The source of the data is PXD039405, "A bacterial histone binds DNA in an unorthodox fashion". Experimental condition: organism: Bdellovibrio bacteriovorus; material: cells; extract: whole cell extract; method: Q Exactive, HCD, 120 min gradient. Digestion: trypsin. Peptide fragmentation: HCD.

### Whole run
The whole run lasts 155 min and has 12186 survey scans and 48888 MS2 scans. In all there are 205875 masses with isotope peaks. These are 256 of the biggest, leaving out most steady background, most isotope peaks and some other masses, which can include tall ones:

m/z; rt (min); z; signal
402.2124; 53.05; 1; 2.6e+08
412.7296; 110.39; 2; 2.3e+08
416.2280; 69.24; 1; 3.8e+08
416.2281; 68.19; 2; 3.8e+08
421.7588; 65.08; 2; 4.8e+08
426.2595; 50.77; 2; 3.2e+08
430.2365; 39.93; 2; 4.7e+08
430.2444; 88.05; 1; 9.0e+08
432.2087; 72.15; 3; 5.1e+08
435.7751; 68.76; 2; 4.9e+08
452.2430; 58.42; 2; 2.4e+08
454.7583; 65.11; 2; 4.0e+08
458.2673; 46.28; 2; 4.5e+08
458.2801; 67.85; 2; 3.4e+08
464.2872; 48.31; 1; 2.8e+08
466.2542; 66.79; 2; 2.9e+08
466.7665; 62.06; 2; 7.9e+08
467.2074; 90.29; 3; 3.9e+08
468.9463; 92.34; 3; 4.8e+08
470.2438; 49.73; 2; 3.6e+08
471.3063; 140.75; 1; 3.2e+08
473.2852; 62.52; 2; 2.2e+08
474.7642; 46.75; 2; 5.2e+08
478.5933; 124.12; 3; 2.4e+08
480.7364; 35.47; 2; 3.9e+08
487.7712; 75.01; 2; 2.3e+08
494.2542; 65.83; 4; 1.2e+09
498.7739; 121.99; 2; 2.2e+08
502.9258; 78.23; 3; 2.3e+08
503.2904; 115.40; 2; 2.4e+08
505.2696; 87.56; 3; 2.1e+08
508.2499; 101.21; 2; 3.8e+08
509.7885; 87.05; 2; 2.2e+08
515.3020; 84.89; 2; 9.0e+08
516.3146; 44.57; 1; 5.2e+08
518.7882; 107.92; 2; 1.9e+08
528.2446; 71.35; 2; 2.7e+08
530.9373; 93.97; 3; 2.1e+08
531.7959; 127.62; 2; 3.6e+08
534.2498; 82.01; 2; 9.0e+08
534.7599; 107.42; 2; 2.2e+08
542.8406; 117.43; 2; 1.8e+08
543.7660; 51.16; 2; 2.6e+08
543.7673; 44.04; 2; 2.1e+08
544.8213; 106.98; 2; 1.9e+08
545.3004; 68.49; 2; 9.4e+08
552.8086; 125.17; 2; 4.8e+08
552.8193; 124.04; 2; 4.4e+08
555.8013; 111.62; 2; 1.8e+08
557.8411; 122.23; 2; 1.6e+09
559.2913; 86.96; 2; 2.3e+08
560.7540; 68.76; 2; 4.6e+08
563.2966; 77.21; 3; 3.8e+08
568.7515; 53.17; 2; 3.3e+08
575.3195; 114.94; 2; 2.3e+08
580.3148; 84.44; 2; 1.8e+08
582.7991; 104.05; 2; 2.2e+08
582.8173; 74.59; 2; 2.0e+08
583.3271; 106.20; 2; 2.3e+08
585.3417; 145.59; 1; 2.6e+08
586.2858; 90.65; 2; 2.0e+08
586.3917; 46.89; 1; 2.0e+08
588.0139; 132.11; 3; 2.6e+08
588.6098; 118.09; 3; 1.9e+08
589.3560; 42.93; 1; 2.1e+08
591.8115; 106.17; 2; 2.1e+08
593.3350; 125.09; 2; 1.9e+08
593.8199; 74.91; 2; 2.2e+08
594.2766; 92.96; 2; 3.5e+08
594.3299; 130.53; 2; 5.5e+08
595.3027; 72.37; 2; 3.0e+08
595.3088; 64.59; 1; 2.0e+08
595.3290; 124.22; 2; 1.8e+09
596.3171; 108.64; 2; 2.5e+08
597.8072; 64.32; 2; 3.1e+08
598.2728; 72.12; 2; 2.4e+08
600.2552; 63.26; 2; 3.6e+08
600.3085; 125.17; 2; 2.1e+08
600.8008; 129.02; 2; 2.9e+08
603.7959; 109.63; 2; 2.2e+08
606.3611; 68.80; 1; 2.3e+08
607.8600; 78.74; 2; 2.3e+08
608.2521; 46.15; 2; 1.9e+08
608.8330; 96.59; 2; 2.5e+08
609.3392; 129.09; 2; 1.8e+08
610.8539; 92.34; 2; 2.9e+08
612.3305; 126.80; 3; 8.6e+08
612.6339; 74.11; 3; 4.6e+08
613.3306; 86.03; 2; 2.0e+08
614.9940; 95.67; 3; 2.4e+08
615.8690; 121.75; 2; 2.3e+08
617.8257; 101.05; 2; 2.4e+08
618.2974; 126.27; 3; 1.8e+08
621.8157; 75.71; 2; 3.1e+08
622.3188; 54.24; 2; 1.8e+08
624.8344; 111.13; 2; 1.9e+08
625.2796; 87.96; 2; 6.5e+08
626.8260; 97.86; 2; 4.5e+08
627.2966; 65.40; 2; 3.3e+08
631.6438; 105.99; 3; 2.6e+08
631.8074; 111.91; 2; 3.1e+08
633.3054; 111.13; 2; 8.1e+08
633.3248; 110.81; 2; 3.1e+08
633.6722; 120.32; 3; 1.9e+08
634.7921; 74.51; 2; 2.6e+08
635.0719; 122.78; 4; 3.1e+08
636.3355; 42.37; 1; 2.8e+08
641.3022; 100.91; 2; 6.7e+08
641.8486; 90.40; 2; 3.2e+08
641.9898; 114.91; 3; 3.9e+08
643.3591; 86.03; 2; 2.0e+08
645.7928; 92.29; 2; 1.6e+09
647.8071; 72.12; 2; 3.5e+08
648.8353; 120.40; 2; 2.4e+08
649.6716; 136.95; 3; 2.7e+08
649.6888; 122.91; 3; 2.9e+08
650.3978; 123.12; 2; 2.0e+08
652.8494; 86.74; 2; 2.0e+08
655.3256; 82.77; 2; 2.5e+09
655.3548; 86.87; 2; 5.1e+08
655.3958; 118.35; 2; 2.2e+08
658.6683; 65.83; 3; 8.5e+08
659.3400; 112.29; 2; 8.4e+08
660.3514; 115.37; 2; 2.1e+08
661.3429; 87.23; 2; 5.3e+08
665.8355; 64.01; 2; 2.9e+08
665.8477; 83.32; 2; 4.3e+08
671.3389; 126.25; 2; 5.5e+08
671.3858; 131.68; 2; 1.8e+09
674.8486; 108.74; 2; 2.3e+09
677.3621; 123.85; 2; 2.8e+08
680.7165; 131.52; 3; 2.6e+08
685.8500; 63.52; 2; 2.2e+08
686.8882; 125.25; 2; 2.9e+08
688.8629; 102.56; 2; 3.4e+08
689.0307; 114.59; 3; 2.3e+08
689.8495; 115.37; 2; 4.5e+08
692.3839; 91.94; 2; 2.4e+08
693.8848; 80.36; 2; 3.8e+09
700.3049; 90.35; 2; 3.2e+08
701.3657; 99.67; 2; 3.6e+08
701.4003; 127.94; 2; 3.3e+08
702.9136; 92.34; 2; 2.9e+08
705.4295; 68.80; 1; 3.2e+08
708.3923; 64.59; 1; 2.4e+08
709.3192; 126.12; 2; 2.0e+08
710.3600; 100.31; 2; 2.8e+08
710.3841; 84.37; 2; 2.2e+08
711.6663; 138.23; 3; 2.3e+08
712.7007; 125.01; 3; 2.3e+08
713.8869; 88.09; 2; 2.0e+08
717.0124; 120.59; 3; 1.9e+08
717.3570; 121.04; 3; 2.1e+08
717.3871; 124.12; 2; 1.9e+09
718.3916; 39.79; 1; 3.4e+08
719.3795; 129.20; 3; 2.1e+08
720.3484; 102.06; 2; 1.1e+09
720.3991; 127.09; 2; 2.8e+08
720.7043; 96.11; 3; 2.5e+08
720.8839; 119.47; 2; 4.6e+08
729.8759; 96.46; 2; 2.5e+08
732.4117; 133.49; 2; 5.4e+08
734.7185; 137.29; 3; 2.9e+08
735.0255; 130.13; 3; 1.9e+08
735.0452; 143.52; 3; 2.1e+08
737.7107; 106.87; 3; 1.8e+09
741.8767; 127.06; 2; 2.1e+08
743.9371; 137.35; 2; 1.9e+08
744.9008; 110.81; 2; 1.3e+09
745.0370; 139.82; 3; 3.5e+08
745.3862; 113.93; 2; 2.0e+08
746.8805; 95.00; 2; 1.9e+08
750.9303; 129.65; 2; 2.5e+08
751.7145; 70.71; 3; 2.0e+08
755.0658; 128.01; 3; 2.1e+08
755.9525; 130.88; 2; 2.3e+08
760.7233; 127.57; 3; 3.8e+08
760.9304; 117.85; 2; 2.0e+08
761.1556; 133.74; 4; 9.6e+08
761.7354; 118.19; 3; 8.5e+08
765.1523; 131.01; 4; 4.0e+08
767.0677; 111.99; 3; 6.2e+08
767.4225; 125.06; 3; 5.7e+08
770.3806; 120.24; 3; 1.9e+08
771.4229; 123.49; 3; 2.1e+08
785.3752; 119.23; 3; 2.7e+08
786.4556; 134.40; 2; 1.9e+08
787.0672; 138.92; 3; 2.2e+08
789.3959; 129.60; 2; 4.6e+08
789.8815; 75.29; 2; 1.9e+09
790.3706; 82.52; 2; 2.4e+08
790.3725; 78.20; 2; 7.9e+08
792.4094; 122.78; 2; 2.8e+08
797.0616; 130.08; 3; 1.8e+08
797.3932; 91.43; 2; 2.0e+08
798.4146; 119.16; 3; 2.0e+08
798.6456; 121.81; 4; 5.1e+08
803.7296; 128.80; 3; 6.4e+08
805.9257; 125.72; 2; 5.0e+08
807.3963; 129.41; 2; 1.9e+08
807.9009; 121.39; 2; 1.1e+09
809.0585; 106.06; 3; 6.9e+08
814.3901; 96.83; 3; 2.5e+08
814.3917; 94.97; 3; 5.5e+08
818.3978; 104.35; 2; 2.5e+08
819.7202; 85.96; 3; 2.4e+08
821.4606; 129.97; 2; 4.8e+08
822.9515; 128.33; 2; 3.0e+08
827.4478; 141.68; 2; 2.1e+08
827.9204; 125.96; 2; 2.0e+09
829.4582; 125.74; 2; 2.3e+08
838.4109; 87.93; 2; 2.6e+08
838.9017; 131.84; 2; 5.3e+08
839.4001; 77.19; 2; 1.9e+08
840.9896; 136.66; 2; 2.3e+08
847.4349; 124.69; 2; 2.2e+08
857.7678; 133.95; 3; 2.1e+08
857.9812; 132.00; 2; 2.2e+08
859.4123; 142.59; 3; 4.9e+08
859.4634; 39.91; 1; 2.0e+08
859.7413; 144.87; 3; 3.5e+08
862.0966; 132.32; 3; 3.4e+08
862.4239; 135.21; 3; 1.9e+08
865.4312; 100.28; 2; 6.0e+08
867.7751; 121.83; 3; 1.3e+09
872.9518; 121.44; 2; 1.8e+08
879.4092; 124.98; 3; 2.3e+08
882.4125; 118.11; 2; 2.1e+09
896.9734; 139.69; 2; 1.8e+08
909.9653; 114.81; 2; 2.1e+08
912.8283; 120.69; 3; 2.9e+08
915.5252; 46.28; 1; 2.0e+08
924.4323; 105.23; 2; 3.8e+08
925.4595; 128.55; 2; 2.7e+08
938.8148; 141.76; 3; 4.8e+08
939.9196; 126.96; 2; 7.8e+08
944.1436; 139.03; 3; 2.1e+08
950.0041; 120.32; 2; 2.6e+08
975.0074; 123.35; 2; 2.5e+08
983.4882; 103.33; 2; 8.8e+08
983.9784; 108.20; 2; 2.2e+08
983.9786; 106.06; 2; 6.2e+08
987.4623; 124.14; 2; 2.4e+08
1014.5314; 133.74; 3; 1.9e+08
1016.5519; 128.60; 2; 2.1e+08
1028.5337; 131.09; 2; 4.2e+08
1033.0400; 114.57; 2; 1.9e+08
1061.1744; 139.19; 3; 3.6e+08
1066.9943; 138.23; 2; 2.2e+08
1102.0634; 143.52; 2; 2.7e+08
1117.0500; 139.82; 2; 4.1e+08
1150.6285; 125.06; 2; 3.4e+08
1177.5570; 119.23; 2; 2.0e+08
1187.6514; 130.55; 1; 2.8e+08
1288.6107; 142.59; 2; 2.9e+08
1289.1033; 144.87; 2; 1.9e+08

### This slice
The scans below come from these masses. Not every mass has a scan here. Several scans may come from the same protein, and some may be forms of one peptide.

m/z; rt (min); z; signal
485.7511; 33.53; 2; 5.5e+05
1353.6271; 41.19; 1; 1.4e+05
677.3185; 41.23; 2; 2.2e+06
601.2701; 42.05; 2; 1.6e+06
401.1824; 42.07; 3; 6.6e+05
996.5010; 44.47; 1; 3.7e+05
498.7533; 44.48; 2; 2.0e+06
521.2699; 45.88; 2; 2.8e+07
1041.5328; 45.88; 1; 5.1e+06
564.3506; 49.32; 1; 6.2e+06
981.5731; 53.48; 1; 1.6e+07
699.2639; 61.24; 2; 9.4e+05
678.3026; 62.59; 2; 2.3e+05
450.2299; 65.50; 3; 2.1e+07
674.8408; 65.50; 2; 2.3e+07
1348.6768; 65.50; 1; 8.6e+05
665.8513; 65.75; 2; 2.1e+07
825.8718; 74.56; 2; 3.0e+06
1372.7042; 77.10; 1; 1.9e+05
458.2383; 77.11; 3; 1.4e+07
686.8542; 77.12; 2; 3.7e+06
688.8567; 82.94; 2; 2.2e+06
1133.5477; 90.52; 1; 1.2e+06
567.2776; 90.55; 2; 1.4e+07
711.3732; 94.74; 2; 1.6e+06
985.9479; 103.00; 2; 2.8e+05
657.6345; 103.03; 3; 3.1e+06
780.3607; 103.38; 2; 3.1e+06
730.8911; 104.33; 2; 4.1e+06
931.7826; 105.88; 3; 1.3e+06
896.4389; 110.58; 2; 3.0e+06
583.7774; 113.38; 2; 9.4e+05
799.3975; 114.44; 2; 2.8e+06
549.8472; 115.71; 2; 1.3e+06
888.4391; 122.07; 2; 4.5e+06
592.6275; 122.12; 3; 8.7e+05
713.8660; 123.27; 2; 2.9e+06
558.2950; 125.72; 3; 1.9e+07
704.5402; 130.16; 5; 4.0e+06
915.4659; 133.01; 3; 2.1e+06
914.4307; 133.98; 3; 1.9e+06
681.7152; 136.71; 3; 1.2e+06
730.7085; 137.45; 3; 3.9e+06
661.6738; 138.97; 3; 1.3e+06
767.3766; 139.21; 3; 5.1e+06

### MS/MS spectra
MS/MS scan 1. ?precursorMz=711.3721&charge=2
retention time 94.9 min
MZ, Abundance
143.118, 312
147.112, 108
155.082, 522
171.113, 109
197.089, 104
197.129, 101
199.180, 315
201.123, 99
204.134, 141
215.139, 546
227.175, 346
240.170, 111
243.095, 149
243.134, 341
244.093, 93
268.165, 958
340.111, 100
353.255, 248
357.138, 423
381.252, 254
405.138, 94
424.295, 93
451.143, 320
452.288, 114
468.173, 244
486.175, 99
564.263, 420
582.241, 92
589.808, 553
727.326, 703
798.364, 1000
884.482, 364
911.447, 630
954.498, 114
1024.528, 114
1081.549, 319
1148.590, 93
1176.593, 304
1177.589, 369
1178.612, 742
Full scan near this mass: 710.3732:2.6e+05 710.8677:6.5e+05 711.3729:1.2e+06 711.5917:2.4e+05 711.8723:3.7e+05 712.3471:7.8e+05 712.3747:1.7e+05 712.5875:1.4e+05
Ranking:
1. IEPGLLAYSSGEGK picked at isotope +1, firm
Protein: Uncharacterized protein (Bd3023, Q6MIX2)
Peak identities: 143.118 int(GL-CO) | 147.112 y1 | 155.082 int(PG) | 171.113 int(GL) | 199.180 int(LL-CO) | 204.134 y2 | 215.139 a2 | 227.175 int(LL) | 243.134 b2 | 244.093 int(GEG) | 268.165 int(PGL) | 381.252 int(PGLL) | 452.288 int(PGLLA) | 564.263 y6 | 589.808 y12++ | 727.326 y7 | 798.364 y8 | 911.447 y9 | 1024.528 y10 | 1081.549 y11 | 1178.612 y12

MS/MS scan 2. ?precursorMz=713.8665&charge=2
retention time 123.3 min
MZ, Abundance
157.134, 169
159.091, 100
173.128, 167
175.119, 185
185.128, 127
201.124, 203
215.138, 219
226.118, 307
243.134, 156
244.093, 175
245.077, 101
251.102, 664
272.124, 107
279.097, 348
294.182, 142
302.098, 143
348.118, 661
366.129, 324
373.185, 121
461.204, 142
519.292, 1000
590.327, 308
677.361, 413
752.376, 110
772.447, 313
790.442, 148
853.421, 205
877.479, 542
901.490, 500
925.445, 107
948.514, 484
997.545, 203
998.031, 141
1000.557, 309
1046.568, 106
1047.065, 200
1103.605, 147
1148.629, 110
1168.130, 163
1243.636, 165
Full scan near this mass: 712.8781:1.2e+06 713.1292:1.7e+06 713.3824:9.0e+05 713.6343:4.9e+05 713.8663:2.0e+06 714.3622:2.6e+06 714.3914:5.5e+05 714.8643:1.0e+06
Ranking:
1. DYSLASLSAPQFK, firm
Protein: Exonuclease (B9G79_03145, A0A1Z3N582)
Peak identities: 157.134 int(LA-CO) | 173.128 int(SL-CO) | 185.128 int(LA) | 201.124 int(SL) | 226.118 int(PQ) | 251.102 a2 | 279.097 b2 | 294.182 y2 | 348.118 b3-H2O | 366.129 b3 | 373.185 int(PQF) | 461.204 b4-H2O | 519.292 y4 | 590.327 y5 | 677.361 y6 | 790.442 y7 | 877.479 y8 | 948.514 y9 | 1148.629 y11

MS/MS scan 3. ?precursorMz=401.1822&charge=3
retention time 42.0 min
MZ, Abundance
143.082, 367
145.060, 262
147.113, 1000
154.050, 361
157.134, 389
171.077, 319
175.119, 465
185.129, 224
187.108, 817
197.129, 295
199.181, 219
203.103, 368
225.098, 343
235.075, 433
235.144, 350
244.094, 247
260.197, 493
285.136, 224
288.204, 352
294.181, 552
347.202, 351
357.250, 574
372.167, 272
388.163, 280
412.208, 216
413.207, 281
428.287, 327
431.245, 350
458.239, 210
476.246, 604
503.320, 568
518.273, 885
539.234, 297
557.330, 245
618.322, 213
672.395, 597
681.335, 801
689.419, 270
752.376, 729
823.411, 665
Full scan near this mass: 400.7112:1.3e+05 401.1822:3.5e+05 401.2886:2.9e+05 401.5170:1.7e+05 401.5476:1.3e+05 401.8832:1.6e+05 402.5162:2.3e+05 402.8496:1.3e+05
Ranking:
1. GSSM(+15.99)AAYSHFK, firm
Protein: Cytochrome c domain-containing protein (Bd0284, Q6MR17)
Peak identities: 145.060 b2 | 147.113 y1 | 294.181 y2 | 372.167 int(SHF) | 388.163 int(YSH) | 412.208 y7++ | 431.245 y3 | 518.273 y4 | 681.335 y5 | 752.376 y6 | 823.411 y7

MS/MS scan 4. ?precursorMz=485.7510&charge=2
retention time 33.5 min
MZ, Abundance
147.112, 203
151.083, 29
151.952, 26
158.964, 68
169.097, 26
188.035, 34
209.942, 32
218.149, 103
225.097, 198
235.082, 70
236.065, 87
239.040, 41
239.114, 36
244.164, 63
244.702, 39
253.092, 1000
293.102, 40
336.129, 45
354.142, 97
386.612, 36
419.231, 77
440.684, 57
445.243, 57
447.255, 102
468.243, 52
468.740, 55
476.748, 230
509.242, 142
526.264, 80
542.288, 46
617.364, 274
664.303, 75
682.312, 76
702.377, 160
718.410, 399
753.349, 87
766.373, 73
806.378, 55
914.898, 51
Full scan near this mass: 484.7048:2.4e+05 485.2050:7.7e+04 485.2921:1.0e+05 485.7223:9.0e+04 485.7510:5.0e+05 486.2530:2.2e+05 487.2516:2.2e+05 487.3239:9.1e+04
Ranking:
1. HDTENVKK, speculative
Protein: Uncharacterized protein YdbD (ydbD, P25907, Escherichia coli), if the peptide is right
Peak identities: 147.112 y1 | 225.097 a2 | 235.082 b2-H2O | 253.092 b2 | 336.129 b3-H2O | 354.142 b3 | 476.748 precursor-H2O++ | 617.364 y5 | 718.410 y6 | 806.378 b7-H2O

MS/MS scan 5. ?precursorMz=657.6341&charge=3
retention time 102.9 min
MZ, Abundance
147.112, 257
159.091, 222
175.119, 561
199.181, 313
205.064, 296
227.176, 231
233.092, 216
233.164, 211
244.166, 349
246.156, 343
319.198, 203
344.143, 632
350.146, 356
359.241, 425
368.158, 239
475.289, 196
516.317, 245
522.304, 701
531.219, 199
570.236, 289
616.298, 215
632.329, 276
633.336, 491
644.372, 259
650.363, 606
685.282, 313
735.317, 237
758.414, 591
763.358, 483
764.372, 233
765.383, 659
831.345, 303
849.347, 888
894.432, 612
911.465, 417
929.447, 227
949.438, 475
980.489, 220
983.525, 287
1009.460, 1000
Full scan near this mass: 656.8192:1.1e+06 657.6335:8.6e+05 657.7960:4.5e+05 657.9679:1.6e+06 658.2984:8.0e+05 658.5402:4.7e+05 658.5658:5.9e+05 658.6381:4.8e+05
Ranking:
1. ETHYGFNIDEDQYLAR, firm
Protein: Organic solvent tolerance protein (ostA, Q6MLA3)
Peak identities: 175.119 y1 | 246.156 y2 | 350.146 b3-H2O | 359.241 y3 | 368.158 b3 | 522.304 y4 | 531.219 b4 | 570.236 b5-H2O | 633.336 y5-NH3 | 650.363 y5 | 735.317 b6 | 765.383 y6 | 831.345 b7-H2O | 849.347 b7 | 894.432 y7 | 1009.460 y8

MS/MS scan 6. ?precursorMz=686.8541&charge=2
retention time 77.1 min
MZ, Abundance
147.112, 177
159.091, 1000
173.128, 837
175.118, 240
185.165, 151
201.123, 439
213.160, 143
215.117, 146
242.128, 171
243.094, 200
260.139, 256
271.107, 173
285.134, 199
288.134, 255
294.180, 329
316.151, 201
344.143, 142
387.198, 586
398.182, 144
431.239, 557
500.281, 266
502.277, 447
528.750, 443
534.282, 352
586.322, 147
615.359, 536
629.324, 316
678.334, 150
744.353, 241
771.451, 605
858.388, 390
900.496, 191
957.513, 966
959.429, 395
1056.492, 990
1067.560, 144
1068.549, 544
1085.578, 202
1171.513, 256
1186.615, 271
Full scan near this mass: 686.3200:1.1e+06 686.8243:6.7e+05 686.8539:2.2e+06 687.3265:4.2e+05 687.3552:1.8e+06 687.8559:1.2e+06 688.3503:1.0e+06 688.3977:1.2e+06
Ranking:
1. WTQGEGVIAHFK, firm
Protein: Cytochrome c domain-containing protein (Bd0284, Q6MR17)
Peak identities: 147.112 y1 | 159.091 immonium W | 185.165 int(VI-CO) | 213.160 int(VI) | 260.139 a2 | 285.134 int(HF) | 288.134 b2 | 294.180 y2 | 398.182 b3-H2O | 431.239 y3 | 502.277 y4 | 534.282 y10-H2O++ | 615.359 y5 | 678.334 precursor-NH3++ | 771.451 y7 | 900.496 y8 | 957.513 y9 | 1067.560 y10-H2O | 1068.549 y10-NH3 | 1085.578 y10 | 1186.615 y11

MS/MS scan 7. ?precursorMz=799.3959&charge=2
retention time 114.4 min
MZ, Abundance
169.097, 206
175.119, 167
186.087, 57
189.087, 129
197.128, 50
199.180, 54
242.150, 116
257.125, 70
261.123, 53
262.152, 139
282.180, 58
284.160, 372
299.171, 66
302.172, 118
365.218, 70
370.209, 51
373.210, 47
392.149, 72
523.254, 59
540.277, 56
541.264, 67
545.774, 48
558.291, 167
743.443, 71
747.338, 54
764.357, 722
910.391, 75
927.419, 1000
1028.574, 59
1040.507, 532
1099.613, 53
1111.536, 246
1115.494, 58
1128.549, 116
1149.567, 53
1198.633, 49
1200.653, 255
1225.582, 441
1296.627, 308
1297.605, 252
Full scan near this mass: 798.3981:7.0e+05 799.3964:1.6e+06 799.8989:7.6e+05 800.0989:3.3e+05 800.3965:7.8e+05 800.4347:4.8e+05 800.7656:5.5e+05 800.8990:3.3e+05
Ranking:
1. STIANAIYPFEESR, firm
Protein: Uncharacterized protein (Bd3023, Q6MIX2)
Peak identities: 175.119 y1 | 186.087 int(AN) | 189.087 b2 | 257.125 int(ANA) | 261.123 int(YP) | 262.152 y2 | 284.160 b3-H2O | 299.171 int(IAN) | 302.172 b3 | 370.209 int(IANA) | 373.210 b4 | 540.277 b6-H2O | 541.264 b6-NH3 | 558.291 b6 | 747.338 y6-NH3 | 764.357 y6 | 910.391 y7-NH3 | 927.419 y7 | 1040.507 y8 | 1111.536 y9 | 1225.582 y10 | 1296.627 y11

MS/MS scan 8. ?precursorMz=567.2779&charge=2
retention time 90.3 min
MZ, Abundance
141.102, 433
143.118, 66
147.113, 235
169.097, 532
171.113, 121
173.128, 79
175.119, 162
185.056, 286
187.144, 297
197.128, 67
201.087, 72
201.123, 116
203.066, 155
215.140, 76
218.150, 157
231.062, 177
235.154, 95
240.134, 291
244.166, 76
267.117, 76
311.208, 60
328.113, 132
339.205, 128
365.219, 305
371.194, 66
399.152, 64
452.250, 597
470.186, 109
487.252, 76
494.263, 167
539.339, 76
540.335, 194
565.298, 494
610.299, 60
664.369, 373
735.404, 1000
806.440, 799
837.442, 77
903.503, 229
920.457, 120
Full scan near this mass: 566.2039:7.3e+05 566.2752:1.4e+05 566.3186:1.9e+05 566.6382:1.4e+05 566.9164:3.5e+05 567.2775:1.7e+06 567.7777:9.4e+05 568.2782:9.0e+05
Ranking:
1. DDPAAVAEFAK, firm
Protein: Cytochrome c domain-containing protein (Bd0284, Q6MR17)
Peak identities: 141.102 int(PA-CO) | 143.118 int(AV-CO) | 147.113 y1 | 169.097 int(PA) | 171.113 int(AV) | 201.087 int(AE) | 201.123 y2-NH3 | 203.066 a2 | 218.150 y2 | 231.062 b2 | 240.134 int(PAA) | 328.113 b3 | 339.205 int(PAAV) | 365.219 y3 | 371.194 int(AVAE) | 399.152 b4 | 452.250 y9++ | 470.186 b5 | 494.263 y4 | 565.298 y5 | 664.369 y6 | 735.404 y7 | 806.440 y8 | 903.503 y9

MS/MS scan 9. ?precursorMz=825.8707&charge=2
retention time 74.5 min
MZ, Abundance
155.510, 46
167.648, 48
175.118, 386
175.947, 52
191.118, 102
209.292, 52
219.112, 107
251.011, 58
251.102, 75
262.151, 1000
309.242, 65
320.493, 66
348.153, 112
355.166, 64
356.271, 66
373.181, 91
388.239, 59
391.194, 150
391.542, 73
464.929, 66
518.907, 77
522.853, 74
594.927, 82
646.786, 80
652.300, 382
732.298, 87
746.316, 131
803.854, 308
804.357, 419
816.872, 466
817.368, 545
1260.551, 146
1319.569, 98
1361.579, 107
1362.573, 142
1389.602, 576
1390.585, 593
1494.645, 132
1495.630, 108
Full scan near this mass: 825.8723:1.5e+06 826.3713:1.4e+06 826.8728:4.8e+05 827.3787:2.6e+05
Ranking: unassigned

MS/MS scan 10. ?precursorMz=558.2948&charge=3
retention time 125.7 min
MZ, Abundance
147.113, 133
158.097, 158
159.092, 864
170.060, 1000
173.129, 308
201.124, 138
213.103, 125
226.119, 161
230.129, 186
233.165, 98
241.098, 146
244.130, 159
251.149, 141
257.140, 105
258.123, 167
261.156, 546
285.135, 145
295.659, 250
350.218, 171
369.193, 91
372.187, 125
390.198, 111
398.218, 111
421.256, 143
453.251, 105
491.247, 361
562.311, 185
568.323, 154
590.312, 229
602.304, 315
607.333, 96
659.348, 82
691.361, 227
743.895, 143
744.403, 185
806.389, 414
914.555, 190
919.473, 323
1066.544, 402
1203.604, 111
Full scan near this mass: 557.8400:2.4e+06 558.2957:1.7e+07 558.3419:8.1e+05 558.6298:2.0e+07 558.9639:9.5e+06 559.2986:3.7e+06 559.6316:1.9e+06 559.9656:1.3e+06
Ranking:
1. WAVIHFIDSITENK, firm
Protein: Cytochrome c domain-containing protein (Bd0284, Q6MR17)
Peak identities: 147.113 y1 | 159.092 immonium W | 173.129 int(SI-CO) | 201.124 int(SI) | 230.129 a2 | 244.130 y2-NH3 | 251.149 int(IH) | 257.140 int(HF-CO) | 258.123 b2 | 261.156 y2 | 285.135 int(HF) | 350.218 int(VIH) | 372.187 y3-H2O | 390.198 y3 | 398.218 int(IHF) | 421.256 int(AVIH) | 491.247 y4 | 602.304 y10++ | 607.333 b5 | 691.361 y6 | 743.895 y13++ | 744.403 y13++ 13C | 806.389 y7 | 919.473 y8 | 1066.544 y9 | 1203.604 y10

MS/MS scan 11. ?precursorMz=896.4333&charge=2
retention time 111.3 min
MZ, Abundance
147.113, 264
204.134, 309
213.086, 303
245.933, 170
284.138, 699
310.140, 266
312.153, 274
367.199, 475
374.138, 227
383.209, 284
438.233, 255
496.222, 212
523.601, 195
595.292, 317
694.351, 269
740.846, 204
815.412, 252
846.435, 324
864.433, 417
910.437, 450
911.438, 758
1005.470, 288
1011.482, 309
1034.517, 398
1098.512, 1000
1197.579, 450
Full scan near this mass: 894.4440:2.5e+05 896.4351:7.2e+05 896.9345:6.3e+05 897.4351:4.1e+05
Ranking:
1. VPDPWVSTPEM(+15.99)VAYGK, firm
Protein: Cytochrome c domain-containing protein (Bd0284, Q6MR17)
Peak identities: 147.113 y1 | 204.134 y2 | 213.086 int(PD) | 284.138 int(PW) | 310.140 int(PDP) | 312.153 b3 | 367.199 y3 | 374.138 int(PEM(+15.99)) | 383.209 int(PWV) | 438.233 y4 | 496.222 int(PDPW) | 595.292 b5 | 694.351 b6 | 740.846 y13++ | 846.435 y8-CH4SO | 864.433 b8-H2O | 910.437 y8 | 1011.482 y9 | 1034.517 y10-CH4SO | 1098.512 y10 | 1197.579 y11

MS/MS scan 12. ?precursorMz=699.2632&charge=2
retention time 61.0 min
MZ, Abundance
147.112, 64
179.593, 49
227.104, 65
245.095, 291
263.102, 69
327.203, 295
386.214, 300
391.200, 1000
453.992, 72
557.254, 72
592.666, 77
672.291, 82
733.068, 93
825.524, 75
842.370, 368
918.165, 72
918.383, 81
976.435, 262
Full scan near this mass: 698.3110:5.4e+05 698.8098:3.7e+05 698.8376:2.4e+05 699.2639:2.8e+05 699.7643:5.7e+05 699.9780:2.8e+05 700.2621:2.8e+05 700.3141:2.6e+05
Ranking: no peptide assigned

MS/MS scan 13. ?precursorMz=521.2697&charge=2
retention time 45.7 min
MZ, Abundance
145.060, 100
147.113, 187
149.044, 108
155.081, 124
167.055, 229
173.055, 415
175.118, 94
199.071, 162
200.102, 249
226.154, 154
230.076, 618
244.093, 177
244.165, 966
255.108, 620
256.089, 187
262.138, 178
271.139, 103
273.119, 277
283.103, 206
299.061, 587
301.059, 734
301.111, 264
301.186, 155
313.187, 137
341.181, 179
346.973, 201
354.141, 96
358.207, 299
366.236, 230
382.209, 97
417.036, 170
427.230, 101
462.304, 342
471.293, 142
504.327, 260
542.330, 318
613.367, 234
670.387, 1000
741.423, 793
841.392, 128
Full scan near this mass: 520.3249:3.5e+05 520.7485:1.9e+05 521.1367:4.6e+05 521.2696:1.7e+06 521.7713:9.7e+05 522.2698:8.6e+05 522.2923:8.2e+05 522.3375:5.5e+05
Ranking:
1. GDGAAGAALNPK, firm
Protein: Cytochrome c domain-containing protein (Bd0284, Q6MR17)
Peak identities: 145.060 a2 | 147.113 y1 | 173.055 b2 | 200.102 int(GAA) | 226.154 y2-H2O | 230.076 b3 | 244.093 int(DGA) | 244.165 y2 | 271.139 int(AAGA) | 273.119 a4 | 283.103 b4-H2O | 301.111 b4 | 313.187 int(GAAL) | 341.181 y3-NH3 | 354.141 b5-H2O | 358.207 y3 | 471.293 y4 | 542.330 y5 | 613.367 y6 | 670.387 y7 | 741.423 y8

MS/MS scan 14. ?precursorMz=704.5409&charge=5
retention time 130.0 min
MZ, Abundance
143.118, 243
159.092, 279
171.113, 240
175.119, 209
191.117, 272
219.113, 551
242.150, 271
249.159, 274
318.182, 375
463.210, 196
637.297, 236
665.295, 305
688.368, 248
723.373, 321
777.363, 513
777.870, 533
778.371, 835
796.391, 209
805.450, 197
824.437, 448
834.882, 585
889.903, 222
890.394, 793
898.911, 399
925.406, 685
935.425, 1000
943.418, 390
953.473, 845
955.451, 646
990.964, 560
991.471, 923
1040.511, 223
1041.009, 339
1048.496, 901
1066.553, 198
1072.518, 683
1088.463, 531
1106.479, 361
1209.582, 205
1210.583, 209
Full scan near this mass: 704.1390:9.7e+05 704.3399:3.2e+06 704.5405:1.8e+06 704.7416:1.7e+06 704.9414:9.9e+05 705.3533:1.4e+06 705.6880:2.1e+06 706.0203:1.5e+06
Ranking: unidentified

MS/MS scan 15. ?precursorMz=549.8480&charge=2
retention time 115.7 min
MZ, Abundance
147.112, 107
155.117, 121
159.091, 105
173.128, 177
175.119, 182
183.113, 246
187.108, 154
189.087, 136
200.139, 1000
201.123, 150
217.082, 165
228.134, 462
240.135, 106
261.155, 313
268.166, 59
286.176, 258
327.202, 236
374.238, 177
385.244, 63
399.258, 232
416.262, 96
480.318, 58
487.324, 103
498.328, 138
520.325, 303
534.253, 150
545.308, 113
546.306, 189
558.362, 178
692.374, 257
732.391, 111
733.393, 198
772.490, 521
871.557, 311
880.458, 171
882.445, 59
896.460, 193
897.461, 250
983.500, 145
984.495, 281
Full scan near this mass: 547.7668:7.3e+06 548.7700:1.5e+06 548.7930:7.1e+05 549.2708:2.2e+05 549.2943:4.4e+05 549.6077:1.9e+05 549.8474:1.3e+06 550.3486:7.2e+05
Ranking:
1. NLVTLALINK, firm
Protein: Organic solvent tolerance protein (ostA, Q6MLA3)
Peak identities: 147.112 y1 | 173.128 int(VT-CO) | 183.113 int(VT-H2O) | 200.139 a2 | 201.123 int(VT) | 228.134 b2 | 261.155 y2 | 268.166 int(TLA-H2O) | 286.176 int(TLA) | 327.202 b3 | 374.238 y3 | 385.244 int(VTLA) | 399.258 int(TLAL) | 487.324 y4 | 558.362 y5 | 772.490 y7 | 871.557 y8

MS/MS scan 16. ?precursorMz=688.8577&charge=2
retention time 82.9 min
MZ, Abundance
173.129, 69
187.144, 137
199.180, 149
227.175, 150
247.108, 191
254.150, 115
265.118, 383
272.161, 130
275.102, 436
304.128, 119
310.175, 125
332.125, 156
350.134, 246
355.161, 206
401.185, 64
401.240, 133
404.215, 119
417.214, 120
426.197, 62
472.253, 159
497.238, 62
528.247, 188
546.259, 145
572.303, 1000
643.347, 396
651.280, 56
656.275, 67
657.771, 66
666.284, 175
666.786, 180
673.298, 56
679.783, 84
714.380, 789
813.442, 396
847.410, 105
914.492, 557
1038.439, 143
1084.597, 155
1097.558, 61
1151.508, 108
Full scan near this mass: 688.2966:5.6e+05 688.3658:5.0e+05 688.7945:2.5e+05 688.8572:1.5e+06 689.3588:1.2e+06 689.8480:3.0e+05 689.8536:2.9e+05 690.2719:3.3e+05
Ranking:
1. EYGLTVAAPAGEAK, firm
Protein: Uncharacterized protein (Bd3023, Q6MIX2)
Peak identities: 254.150 int(GLT-H2O) | 265.118 a2 | 272.161 int(GLT) | 275.102 b2-H2O | 332.125 b3-H2O | 350.134 b3 | 355.161 int(PAGE) | 404.215 y4 | 426.197 int(PAGEA) | 546.259 b5-H2O | 572.303 y6 | 643.347 y7 | 714.380 y8 | 813.442 y9 | 914.492 y10 | 1084.597 y12

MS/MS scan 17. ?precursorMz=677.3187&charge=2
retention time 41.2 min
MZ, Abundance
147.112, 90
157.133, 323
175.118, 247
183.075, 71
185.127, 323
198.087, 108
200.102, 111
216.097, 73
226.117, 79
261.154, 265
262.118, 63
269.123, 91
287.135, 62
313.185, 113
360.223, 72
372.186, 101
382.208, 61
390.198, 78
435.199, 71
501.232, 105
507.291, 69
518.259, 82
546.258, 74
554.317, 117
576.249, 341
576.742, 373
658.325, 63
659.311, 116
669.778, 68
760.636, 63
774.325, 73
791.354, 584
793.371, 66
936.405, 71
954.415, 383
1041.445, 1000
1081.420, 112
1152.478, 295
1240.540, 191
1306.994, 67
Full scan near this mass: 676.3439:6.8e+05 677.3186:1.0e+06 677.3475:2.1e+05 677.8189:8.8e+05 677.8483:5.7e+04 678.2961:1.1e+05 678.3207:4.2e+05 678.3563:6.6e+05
Ranking:
1. LAQSYDGTQENK, firm
Protein: Organic solvent tolerance protein (ostA, Q6MLA3)
Peak identities: 147.112 y1 | 157.133 a2 | 185.127 b2 | 198.087 int(QS-H2O) | 200.102 int(AQ) | 216.097 int(QS) | 261.154 y2 | 269.123 int(AQS-H2O) | 287.135 int(AQS) | 313.185 b3 | 372.186 y3-H2O | 382.208 b4-H2O | 390.198 y3 | 501.232 y4-NH3 | 518.259 y4 | 546.258 b5-NH3 | 576.249 y10-H2O++ | 576.742 y10-NH3++ | 774.325 y7-NH3 | 791.354 y7 | 936.405 y8-H2O | 954.415 y8 | 1041.445 y9 | 1152.478 y10-NH3 | 1240.540 y11

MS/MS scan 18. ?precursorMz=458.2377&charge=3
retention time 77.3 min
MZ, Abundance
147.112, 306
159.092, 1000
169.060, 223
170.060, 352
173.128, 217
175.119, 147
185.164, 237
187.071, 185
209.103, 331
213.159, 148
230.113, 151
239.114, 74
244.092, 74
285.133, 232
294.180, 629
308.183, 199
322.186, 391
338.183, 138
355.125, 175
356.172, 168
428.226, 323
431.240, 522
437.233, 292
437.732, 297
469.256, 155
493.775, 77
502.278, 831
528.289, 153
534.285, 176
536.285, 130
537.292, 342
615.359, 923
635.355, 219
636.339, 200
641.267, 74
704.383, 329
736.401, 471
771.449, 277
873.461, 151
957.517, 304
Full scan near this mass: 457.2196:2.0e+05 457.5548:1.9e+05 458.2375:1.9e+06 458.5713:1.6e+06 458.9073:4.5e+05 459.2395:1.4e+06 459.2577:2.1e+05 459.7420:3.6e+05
The same neutral mass as scan 6, at another charge and at about the same time. Recurring here: scan 6's y1, y2, y3, y4, y5, y7 and y9.
Ranking:
1. WTQGEGVIAHFK, firm
Protein: Cytochrome c domain-containing protein (Bd0284, Q6MR17)
Peak identities: 147.112 y1 | 159.092 immonium W | 169.060 int(GE-H2O) | 185.164 int(VI-CO) | 187.071 int(GE) | 209.103 int(AH) | 213.159 int(VI) | 230.113 int(TQ) | 244.092 int(GEG) | 285.133 int(HF) | 294.180 y2 | 308.183 y5++ | 322.186 int(IAH) | 356.172 int(AHF) | 431.240 y3 | 469.256 int(IAHF) | 502.278 y4 | 534.285 y10-H2O++ | 615.359 y5 | 641.267 b6-H2O | 771.449 y7 | 957.517 y9

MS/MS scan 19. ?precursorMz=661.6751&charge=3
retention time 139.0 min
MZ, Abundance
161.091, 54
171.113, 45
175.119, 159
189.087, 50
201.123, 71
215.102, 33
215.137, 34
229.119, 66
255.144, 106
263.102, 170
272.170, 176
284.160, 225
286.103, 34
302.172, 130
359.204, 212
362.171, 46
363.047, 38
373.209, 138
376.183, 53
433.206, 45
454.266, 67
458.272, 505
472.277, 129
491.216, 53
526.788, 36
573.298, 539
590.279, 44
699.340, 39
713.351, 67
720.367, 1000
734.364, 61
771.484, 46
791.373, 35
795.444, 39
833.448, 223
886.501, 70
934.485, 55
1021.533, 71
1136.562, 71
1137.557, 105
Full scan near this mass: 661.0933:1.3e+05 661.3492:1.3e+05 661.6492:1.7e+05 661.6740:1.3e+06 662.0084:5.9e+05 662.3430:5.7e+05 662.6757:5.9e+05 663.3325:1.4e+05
Ranking:
1. TSLAVFDLDSTLFDVSPR, firm
Protein: HAD family hydrolase (Bd3106, Q6MIP5)
Peak identities: 161.091 a2 | 171.113 int(AV) | 175.119 y1 | 189.087 b2 | 201.123 int(SL) | 215.102 int(DV) | 215.137 int(TL) | 229.119 int(DL) | 255.144 y2-NH3 | 263.102 int(FD) | 272.170 y2 | 284.160 b3-H2O | 302.172 b3 | 359.204 y3 | 362.171 int(VFD) | 373.209 b4 | 433.206 int(AVFD) | 454.266 b5-H2O | 458.272 y4 | 472.277 b5 | 491.216 int(FDLD) | 573.298 y5 | 720.367 y6 | 734.364 b7 | 833.448 y7 | 934.485 y8 | 1021.533 y9 | 1136.562 y10

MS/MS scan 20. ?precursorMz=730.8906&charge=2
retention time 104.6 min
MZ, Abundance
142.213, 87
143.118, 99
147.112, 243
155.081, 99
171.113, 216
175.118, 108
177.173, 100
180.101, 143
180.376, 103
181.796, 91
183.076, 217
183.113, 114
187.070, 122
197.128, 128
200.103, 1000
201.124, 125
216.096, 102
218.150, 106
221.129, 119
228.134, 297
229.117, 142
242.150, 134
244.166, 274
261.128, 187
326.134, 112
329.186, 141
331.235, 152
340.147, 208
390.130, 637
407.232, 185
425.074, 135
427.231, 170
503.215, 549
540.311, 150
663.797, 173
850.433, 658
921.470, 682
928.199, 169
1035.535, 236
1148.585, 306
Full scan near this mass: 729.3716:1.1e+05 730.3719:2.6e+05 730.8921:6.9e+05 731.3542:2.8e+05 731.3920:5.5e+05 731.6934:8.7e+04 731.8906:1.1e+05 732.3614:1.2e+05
Ranking:
1. AQLNLASDLQYPK, firm
Protein: Organic solvent tolerance protein (ostA, Q6MLA3)
Peak identities: 147.112 y1 | 183.076 b2-NH3 | 200.103 b2 | 201.124 int(DL-CO) | 228.134 int(LN) | 229.117 int(DL) | 242.150 int(QL) | 244.166 y2 | 407.232 y3 | 427.231 b4 | 540.311 b5 | 850.433 y7 | 921.470 y8 | 1148.585 y10

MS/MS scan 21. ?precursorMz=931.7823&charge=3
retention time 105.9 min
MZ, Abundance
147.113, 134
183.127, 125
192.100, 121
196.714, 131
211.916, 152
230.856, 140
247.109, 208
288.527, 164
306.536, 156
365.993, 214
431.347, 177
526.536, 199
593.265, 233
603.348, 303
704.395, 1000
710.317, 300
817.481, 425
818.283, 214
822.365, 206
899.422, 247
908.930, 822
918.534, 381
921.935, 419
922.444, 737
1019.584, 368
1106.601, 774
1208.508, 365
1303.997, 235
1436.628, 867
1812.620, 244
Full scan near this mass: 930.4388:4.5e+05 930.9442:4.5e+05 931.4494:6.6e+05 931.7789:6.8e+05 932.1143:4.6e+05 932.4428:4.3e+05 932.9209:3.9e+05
Ranking: no confident match

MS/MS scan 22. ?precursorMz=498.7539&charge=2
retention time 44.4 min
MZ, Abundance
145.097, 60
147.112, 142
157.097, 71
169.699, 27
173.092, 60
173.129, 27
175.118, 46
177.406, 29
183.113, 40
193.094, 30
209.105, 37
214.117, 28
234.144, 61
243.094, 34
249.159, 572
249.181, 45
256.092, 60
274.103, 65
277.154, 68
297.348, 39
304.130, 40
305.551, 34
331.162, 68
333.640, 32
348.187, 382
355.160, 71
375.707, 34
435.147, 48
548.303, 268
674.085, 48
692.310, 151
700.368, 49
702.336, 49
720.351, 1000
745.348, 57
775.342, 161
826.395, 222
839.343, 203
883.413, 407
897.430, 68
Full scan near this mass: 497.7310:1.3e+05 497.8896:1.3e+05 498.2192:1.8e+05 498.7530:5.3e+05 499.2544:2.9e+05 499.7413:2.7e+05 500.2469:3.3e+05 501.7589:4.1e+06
Ranking:
1. IYGDTVNSK, firm
Protein: Organic solvent tolerance protein (ostA, Q6MLA3)
Peak identities: 147.112 y1 | 214.117 int(VN) | 234.144 y2 | 249.159 a2 | 256.092 int(GDT-H2O) | 274.103 int(GDT) | 277.154 b2 | 331.162 y3-NH3 | 348.187 y3 | 548.303 y5 | 702.336 y7-H2O | 720.351 y7 | 745.348 b7-H2O | 883.413 y8

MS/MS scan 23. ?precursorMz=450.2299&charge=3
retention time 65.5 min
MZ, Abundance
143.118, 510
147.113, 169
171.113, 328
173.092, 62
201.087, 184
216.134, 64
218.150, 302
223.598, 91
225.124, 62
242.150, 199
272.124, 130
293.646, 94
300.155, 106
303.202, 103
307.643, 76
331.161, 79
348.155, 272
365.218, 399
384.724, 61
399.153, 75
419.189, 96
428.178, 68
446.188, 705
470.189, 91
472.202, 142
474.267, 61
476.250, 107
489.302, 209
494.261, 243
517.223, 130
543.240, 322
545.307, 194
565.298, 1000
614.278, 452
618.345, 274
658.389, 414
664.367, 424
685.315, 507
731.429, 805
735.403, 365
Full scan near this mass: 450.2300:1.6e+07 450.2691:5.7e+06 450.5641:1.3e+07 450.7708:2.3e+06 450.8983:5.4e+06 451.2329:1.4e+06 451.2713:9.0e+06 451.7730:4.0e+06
Relative to scan 8, this peptide measures about 215.13 Da heavier. Shared peaks include scan 8's y1, y2, y3, y4, y5, y6 and y7. Shifted by that mass: scan 8's b2 to 446.188 (b4 here), b3 to 543.240 (b5 here), b4 to 614.278 (b6 here), b5 to 685.315 (b7 here).
Ranking:
1. SKDDPAAVAEFAK, firm
Protein: Cytochrome c domain-containing protein (Bd0284, Q6MR17)
Peak identities: 143.118 int(AV-CO) | 147.113 y1 | 171.113 int(AV) | 173.092 int(AE-CO) | 201.087 int(AE) | 216.134 b2 | 218.150 y2 | 223.598 b4++ | 242.150 int(AAV) | 272.124 b5++ | 300.155 int(VAE) | 307.643 b6++ | 331.161 b3 | 348.155 int(AEF) | 365.218 y3 | 399.153 int(DDPA) | 428.178 b4-H2O | 446.188 b4 | 476.250 y4-H2O | 494.261 y4 | 543.240 b5 | 565.298 y5 | 614.278 b6 | 664.367 y6 | 685.315 b7 | 735.403 y7

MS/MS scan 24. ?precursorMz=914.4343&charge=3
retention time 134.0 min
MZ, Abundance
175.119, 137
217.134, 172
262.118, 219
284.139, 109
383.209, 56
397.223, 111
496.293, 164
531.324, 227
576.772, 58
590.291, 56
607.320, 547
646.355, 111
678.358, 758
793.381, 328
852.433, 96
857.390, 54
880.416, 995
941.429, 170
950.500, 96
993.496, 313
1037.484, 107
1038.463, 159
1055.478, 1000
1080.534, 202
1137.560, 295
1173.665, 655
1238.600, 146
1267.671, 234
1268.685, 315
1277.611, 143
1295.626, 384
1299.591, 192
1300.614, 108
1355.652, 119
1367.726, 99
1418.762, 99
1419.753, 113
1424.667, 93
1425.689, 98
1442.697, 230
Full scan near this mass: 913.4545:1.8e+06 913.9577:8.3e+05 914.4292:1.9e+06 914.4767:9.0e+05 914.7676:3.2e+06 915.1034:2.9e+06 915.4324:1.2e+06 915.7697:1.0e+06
Ranking:
1. LPWVSQDDNPFFGTGSISDAPYTAR, firm
Protein: Organic solvent tolerance protein (ostA, Q6MLA3)
Peak identities: 175.119 y1 | 284.139 int(PW) | 383.209 int(PWV) | 397.223 b3 | 496.293 b4 | 590.291 y5-NH3 | 607.320 y5 | 678.358 y6 | 793.381 y7 | 880.416 y8 | 941.429 b8 | 993.496 y9 | 1037.484 b9-H2O | 1038.463 b9-NH3 | 1055.478 b9 | 1080.534 y10 | 1137.560 y11 | 1238.600 y12 | 1277.611 y13-H2O | 1295.626 y13 | 1299.591 b11 | 1424.667 y14-H2O | 1442.697 y14

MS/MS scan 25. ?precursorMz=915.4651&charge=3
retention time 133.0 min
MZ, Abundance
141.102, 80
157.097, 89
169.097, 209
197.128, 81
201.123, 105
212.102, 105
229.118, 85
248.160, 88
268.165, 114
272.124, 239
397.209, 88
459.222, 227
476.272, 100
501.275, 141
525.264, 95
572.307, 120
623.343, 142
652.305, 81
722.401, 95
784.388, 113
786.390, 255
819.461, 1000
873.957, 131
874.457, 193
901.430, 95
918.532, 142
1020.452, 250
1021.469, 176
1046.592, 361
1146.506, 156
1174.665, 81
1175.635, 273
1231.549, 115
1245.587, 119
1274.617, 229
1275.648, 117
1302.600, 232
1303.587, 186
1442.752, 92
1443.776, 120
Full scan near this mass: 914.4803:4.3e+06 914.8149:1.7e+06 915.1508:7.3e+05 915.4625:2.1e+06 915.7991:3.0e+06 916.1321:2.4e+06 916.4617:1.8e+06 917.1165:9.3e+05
Ranking:
1. GVDLGENVVDPNAPAVEGAVPVFDITK, carrying a sodium ion in place of a proton (+21.982 Da) at an undetermined site, good
Protein: Cytochrome c domain-containing protein (Bd0284, Q6MR17)
Peak identities: 141.102 int(AP-CO) | 157.097 b2 | 169.097 int(AP) | 197.128 int(VP) | 201.123 int(DL-CO) | 212.102 int(PN) | 229.118 int(DL) | 248.160 y2 | 268.165 int(PAV) | 272.124 b3 | 397.209 int(PAVE) | 459.222 int(PVFD) | 476.272 y4 | 525.264 int(PAVEGA) | 572.307 int(PVFDI) | 623.343 y5 | 722.401 y6 | 784.388 b8 | 819.461 y7 | 918.532 y8 | 1020.452 b10 | 1046.592 y10 | 1175.635 y11 | 1231.549 b12 | 1302.600 b13

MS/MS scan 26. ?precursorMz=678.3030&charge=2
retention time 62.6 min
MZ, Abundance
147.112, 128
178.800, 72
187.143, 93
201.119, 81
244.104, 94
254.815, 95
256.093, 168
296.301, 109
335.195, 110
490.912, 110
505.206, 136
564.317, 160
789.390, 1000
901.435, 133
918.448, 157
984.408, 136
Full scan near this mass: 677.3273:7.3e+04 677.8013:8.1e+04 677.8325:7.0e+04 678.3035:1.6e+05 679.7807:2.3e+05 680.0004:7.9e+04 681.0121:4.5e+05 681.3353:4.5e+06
Ranking: unknown

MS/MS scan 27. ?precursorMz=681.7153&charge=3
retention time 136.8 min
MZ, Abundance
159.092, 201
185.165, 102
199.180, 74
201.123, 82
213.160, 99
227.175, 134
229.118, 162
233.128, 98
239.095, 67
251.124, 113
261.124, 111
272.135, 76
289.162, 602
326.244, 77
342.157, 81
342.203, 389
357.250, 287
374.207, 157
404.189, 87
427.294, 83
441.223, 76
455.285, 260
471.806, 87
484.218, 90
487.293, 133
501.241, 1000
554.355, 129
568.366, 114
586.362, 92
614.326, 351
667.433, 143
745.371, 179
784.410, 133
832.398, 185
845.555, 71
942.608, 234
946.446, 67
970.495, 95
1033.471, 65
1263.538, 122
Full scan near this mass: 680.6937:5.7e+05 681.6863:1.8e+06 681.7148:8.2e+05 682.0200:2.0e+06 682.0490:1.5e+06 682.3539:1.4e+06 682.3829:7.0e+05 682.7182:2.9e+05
Ranking:
1. FGHVPVFWMPYLIVPLK, good
Protein: Organic solvent tolerance protein (ostA, Q6MLA3)
Peak identities: 159.092 immonium W | 342.157 b3 | 357.250 y3 | 441.223 b4 | 471.806 y8++ | 784.410 b7 | 845.555 y7 | 942.608 y8 | 970.495 b8
Further peaks fit a co-eluting peptide: LDIILVIDDSNSMLPDNR, charge 3, m/z 681.69; its peaks: 229.118 b2 | 289.162 y2 | 342.203 b3 | 404.189 y3 | 455.285 b4 | 501.241 y4 | 614.326 y5 | 745.371 y6 | 832.398 y7 | 946.446 y8 | 1033.471 y9

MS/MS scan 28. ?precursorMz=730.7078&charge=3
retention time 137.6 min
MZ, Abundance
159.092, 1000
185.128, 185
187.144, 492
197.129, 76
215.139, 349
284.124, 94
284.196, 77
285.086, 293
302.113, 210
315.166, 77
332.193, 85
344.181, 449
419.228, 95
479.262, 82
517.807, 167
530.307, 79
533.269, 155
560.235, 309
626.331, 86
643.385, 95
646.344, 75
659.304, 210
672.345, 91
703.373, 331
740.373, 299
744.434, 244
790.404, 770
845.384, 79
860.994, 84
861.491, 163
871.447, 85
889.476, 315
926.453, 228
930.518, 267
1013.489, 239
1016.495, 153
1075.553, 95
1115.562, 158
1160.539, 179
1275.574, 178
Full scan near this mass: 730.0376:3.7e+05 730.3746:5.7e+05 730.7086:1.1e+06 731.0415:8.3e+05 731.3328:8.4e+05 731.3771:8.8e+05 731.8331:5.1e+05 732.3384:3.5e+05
Ranking:
1. TLEIPEGFEVWVSGLNSQGK, firm
Protein: FecR protein domain-containing protein (Bd2101, Q6MLB3)
Peak identities: 159.092 immonium W | 187.144 a2 | 197.129 b2-H2O | 215.139 b2 | 284.124 int(PEG) | 315.166 y3-NH3 | 332.193 y3 | 344.181 b3 | 419.228 y4 | 533.269 y5 | 560.235 int(PEGFE) | 659.304 int(PEGFEV) | 703.373 y7 | 790.404 y8 | 889.476 y9 | 1016.495 b9 | 1075.553 y10 | 1115.562 b10
Further peaks fit a co-eluting peptide: WDFSWNFFNAK, charge 2, m/z 731.34; its peaks: 302.113 b2 | 479.262 y4 | 626.331 y5 | 740.373 y6 | 926.453 y7 | 1013.489 y8 | 1275.574 y10

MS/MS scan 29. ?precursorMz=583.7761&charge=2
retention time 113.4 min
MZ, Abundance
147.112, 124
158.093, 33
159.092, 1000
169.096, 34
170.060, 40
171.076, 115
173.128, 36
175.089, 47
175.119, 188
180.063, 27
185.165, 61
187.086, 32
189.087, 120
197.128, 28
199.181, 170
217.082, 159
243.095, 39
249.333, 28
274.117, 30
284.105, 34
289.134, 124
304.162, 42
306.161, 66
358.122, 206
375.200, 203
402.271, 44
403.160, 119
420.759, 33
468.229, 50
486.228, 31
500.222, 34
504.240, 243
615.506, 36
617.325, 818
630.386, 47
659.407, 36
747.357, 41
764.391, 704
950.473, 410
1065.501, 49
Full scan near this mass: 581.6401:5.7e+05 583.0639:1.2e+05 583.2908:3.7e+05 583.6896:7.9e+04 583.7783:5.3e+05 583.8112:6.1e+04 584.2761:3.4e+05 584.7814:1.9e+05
Ranking:
1. TDWFLEAER, firm
Protein: HAD family hydrolase (Bd3106, Q6MIP5)
Peak identities: 158.093 y1-NH3 | 159.092 immonium W | 175.119 y1 | 189.087 a2 | 217.082 b2 | 304.162 y2 | 375.200 y3 | 403.160 b3 | 486.228 y4-H2O | 504.240 y4 | 617.325 y5 | 747.357 y6-NH3 | 764.391 y6 | 950.473 y7 | 1065.501 y8

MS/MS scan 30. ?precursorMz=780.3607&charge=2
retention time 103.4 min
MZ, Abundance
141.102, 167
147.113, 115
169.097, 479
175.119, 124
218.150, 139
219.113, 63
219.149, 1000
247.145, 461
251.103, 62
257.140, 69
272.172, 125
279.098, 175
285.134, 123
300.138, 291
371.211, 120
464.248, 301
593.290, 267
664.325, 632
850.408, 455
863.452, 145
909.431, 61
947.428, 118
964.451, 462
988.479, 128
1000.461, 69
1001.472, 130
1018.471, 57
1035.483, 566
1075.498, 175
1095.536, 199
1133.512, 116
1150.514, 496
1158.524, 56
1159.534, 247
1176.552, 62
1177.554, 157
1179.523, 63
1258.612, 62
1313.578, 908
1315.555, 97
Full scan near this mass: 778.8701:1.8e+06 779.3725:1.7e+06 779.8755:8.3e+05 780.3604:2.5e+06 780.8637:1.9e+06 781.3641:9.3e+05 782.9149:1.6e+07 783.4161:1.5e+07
Ranking:
1. FVYDANWAESTTR, firm
Protein: Organic solvent tolerance protein (ostA, Q6MLA3)
Peak identities: 175.119 y1 | 219.149 a2 | 247.145 b2 | 251.103 int(YD-CO) | 279.098 int(YD) | 464.248 y4 | 593.290 y5 | 664.325 y6 | 850.408 y7 | 947.428 y8-NH3 | 964.451 y8 | 1035.483 y9 | 1150.514 y10 | 1313.578 y11

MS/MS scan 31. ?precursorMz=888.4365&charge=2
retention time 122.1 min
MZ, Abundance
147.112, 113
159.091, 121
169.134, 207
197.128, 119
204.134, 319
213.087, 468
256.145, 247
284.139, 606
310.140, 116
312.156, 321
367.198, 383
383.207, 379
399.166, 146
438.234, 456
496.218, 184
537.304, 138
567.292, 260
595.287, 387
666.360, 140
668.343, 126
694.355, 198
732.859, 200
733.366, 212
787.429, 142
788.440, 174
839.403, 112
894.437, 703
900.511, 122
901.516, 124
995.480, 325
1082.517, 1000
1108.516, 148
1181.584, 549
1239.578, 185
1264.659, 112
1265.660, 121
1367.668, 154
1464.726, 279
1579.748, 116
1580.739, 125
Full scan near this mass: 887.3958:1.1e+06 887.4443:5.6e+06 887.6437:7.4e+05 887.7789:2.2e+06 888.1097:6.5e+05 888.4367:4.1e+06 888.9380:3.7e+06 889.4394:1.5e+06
Relative to scan 11, this peptide measures about 15.99 Da lighter. Recurring here: scan 11's b3, b5, b6, y1, y2, y3 and y4. Moved by the same mass, divided by the ion's charge: scan 11's y8 to 894.437, y9 to 995.480, y10 to 1082.517, y11 to 1181.584, y13++ to 732.859.
Ranking:
1. VPDPWVSTPEMVAYGK, firm
Protein: Cytochrome c domain-containing protein (Bd0284, Q6MR17)
Peak identities: 147.112 y1 | 159.091 immonium W | 169.134 a2 | 197.128 b2 | 204.134 y2 | 213.087 int(PD) | 256.145 int(PW-CO) | 284.139 int(PW) | 310.140 int(PDP) | 312.156 b3 | 367.198 y3 | 383.207 int(PWV) | 399.166 int(DPW) | 438.234 y4 | 496.218 int(PDPW) | 537.304 y5 | 567.292 a5 | 595.287 b5 | 666.360 a6 | 668.343 y6 | 694.355 b6 | 732.859 y13++ | 733.366 y13++ 13C | 894.437 y8 | 995.480 y9 | 1082.517 y10 | 1108.516 b10 | 1181.584 y11 | 1239.578 b11 | 1367.668 y12 | 1464.726 y13 | 1579.748 y14 | 1580.739 y14 13C

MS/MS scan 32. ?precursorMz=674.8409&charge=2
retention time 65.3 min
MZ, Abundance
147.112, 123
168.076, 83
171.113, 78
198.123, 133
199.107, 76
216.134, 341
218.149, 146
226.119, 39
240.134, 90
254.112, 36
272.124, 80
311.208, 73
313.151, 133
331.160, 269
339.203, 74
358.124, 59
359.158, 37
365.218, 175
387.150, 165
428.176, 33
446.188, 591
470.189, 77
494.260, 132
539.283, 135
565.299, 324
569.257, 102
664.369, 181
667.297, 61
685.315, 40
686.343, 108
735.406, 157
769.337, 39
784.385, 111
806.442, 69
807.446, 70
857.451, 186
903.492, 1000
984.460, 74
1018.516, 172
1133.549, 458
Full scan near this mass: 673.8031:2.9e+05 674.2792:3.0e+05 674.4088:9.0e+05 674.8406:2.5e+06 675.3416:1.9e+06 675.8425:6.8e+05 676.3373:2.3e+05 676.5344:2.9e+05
Same neutral mass as scan 23, at another charge and at about the same time. Shared peaks include scan 23's b7, y1, y2, y3, y4, y5, y6 and y7.
Ranking:
1. SKDDPAAVAEFAK, firm
Protein: Cytochrome c domain-containing protein (Bd0284, Q6MR17)
Peak identities: 147.112 y1 | 171.113 int(AV) | 198.123 b2-H2O | 199.107 b2-NH3 | 216.134 b2 | 218.149 y2 | 240.134 int(PAA) | 313.151 b3-H2O | 331.160 b3 | 339.203 int(PAAV) | 359.158 int(KDD) | 365.218 y3 | 428.176 b4-H2O | 446.188 b4 | 494.260 y4 | 539.283 int(PAAVAE) | 565.299 y5 | 664.369 y6 | 667.297 b7-H2O | 685.315 b7 | 735.406 y7 | 784.385 b8 | 806.442 y8 | 807.446 y8 13C | 903.492 y9 | 984.460 b10 | 1018.516 y10 | 1133.549 y11

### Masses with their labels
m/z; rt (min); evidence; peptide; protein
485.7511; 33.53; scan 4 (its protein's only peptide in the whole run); HDTENVKK (only a guess); ydbD, if the peptide is right (rests on one peptide)
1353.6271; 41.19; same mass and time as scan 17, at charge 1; LAQSYDGTQENK; ostA
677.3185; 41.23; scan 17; LAQSYDGTQENK; ostA
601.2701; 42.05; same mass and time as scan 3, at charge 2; GSSM(+15.99)AAYSHFK; Cytochrome c domain-containing protein (Q6MR17)
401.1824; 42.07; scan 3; GSSM(+15.99)AAYSHFK; Cytochrome c domain-containing protein (Q6MR17)
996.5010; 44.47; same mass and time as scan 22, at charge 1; IYGDTVNSK; ostA
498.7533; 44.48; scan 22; IYGDTVNSK; ostA
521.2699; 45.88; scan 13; GDGAAGAALNPK; Cytochrome c domain-containing protein (Q6MR17)
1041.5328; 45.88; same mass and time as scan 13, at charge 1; GDGAAGAALNPK; Cytochrome c domain-containing protein (Q6MR17)
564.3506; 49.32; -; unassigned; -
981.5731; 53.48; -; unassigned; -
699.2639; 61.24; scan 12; unassigned; -
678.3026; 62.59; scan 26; unassigned; -
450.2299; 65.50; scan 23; SKDDPAAVAEFAK; Cytochrome c domain-containing protein (Q6MR17)
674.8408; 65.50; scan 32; SKDDPAAVAEFAK; Cytochrome c domain-containing protein (Q6MR17)
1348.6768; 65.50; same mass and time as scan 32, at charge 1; SKDDPAAVAEFAK; Cytochrome c domain-containing protein (Q6MR17)
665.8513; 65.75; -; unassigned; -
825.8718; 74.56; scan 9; unassigned; -
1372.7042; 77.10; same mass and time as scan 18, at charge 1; WTQGEGVIAHFK; Cytochrome c domain-containing protein (Q6MR17)
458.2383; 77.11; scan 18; WTQGEGVIAHFK; Cytochrome c domain-containing protein (Q6MR17)
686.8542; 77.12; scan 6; WTQGEGVIAHFK; Cytochrome c domain-containing protein (Q6MR17)
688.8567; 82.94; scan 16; EYGLTVAAPAGEAK; Uncharacterized protein (Q6MIX2)
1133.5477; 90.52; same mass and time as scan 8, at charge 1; DDPAAVAEFAK; Cytochrome c domain-containing protein (Q6MR17)
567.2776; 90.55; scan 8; DDPAAVAEFAK; Cytochrome c domain-containing protein (Q6MR17)
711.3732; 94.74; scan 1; IEPGLLAYSSGEGK picked at isotope +1; Uncharacterized protein (Q6MIX2)
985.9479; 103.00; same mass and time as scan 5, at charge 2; ETHYGFNIDEDQYLAR; ostA
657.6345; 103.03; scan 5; ETHYGFNIDEDQYLAR; ostA
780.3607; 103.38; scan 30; FVYDANWAESTTR; ostA
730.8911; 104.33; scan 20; AQLNLASDLQYPK; ostA
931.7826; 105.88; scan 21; unassigned; -
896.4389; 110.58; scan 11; VPDPWVSTPEM(+15.99)VAYGK; Cytochrome c domain-containing protein (Q6MR17)
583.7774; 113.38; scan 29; TDWFLEAER; HAD family hydrolase (Q6MIP5)
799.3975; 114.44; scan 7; STIANAIYPFEESR; Uncharacterized protein (Q6MIX2)
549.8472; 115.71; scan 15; NLVTLALINK; ostA
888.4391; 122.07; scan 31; VPDPWVSTPEMVAYGK; Cytochrome c domain-containing protein (Q6MR17)
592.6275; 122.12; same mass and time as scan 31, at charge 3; VPDPWVSTPEMVAYGK; Cytochrome c domain-containing protein (Q6MR17)
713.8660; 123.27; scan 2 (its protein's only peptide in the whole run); DYSLASLSAPQFK; Exonuclease (A0A1Z3N582) (rests on one peptide)
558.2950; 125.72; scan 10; WAVIHFIDSITENK; Cytochrome c domain-containing protein (Q6MR17)
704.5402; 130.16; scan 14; unassigned; -
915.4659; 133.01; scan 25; GVDLGENVVDPNAPAVEGAVPVFDITK + a sodium ion in place of a proton (+21.982 Da) (site open); Cytochrome c domain-containing protein (Q6MR17)
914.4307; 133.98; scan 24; LPWVSQDDNPFFGTGSISDAPYTAR; ostA
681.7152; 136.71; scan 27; FGHVPVFWMPYLIVPLK; ostA
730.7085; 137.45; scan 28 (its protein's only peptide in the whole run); TLEIPEGFEVWVSGLNSQGK; FecR protein domain-containing protein (Q6MLB3) (rests on one peptide)
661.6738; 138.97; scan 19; TSLAVFDLDSTLFDVSPR; HAD family hydrolase (Q6MIP5)
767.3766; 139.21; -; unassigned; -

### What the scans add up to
- Scans 1, 7 and 16: 3 peptides of Uncharacterized protein (Bd3023, Q6MIX2). These scans cover residues 99-112, 228-241 and 348-361 of its 407 residues.
- Scans 3, 6, 8, 10, 11, 13, 18, 23, 25, 31 and 32: 8 peptides of Cytochrome c domain-containing protein (Bd0284, Q6MR17). These scans cover residues 36-78, 95-106, 115-126, 134-144 and 149-175 of its 178 residues.
- Scans 5, 15, 17, 20, 22, 24, 27 and 30: 8 peptides of Organic solvent tolerance protein (ostA, Q6MLA3). These scans cover residues 177-193, 309-321, 489-504, 520-528, 545-569, 595-604, 625-636 and 730-742 of its 803 residues.
- Scans 19 and 29: 2 peptides of HAD family hydrolase (Bd3106, Q6MIP5). These scans cover residues 21-38 and 179-187 of its 245 residues.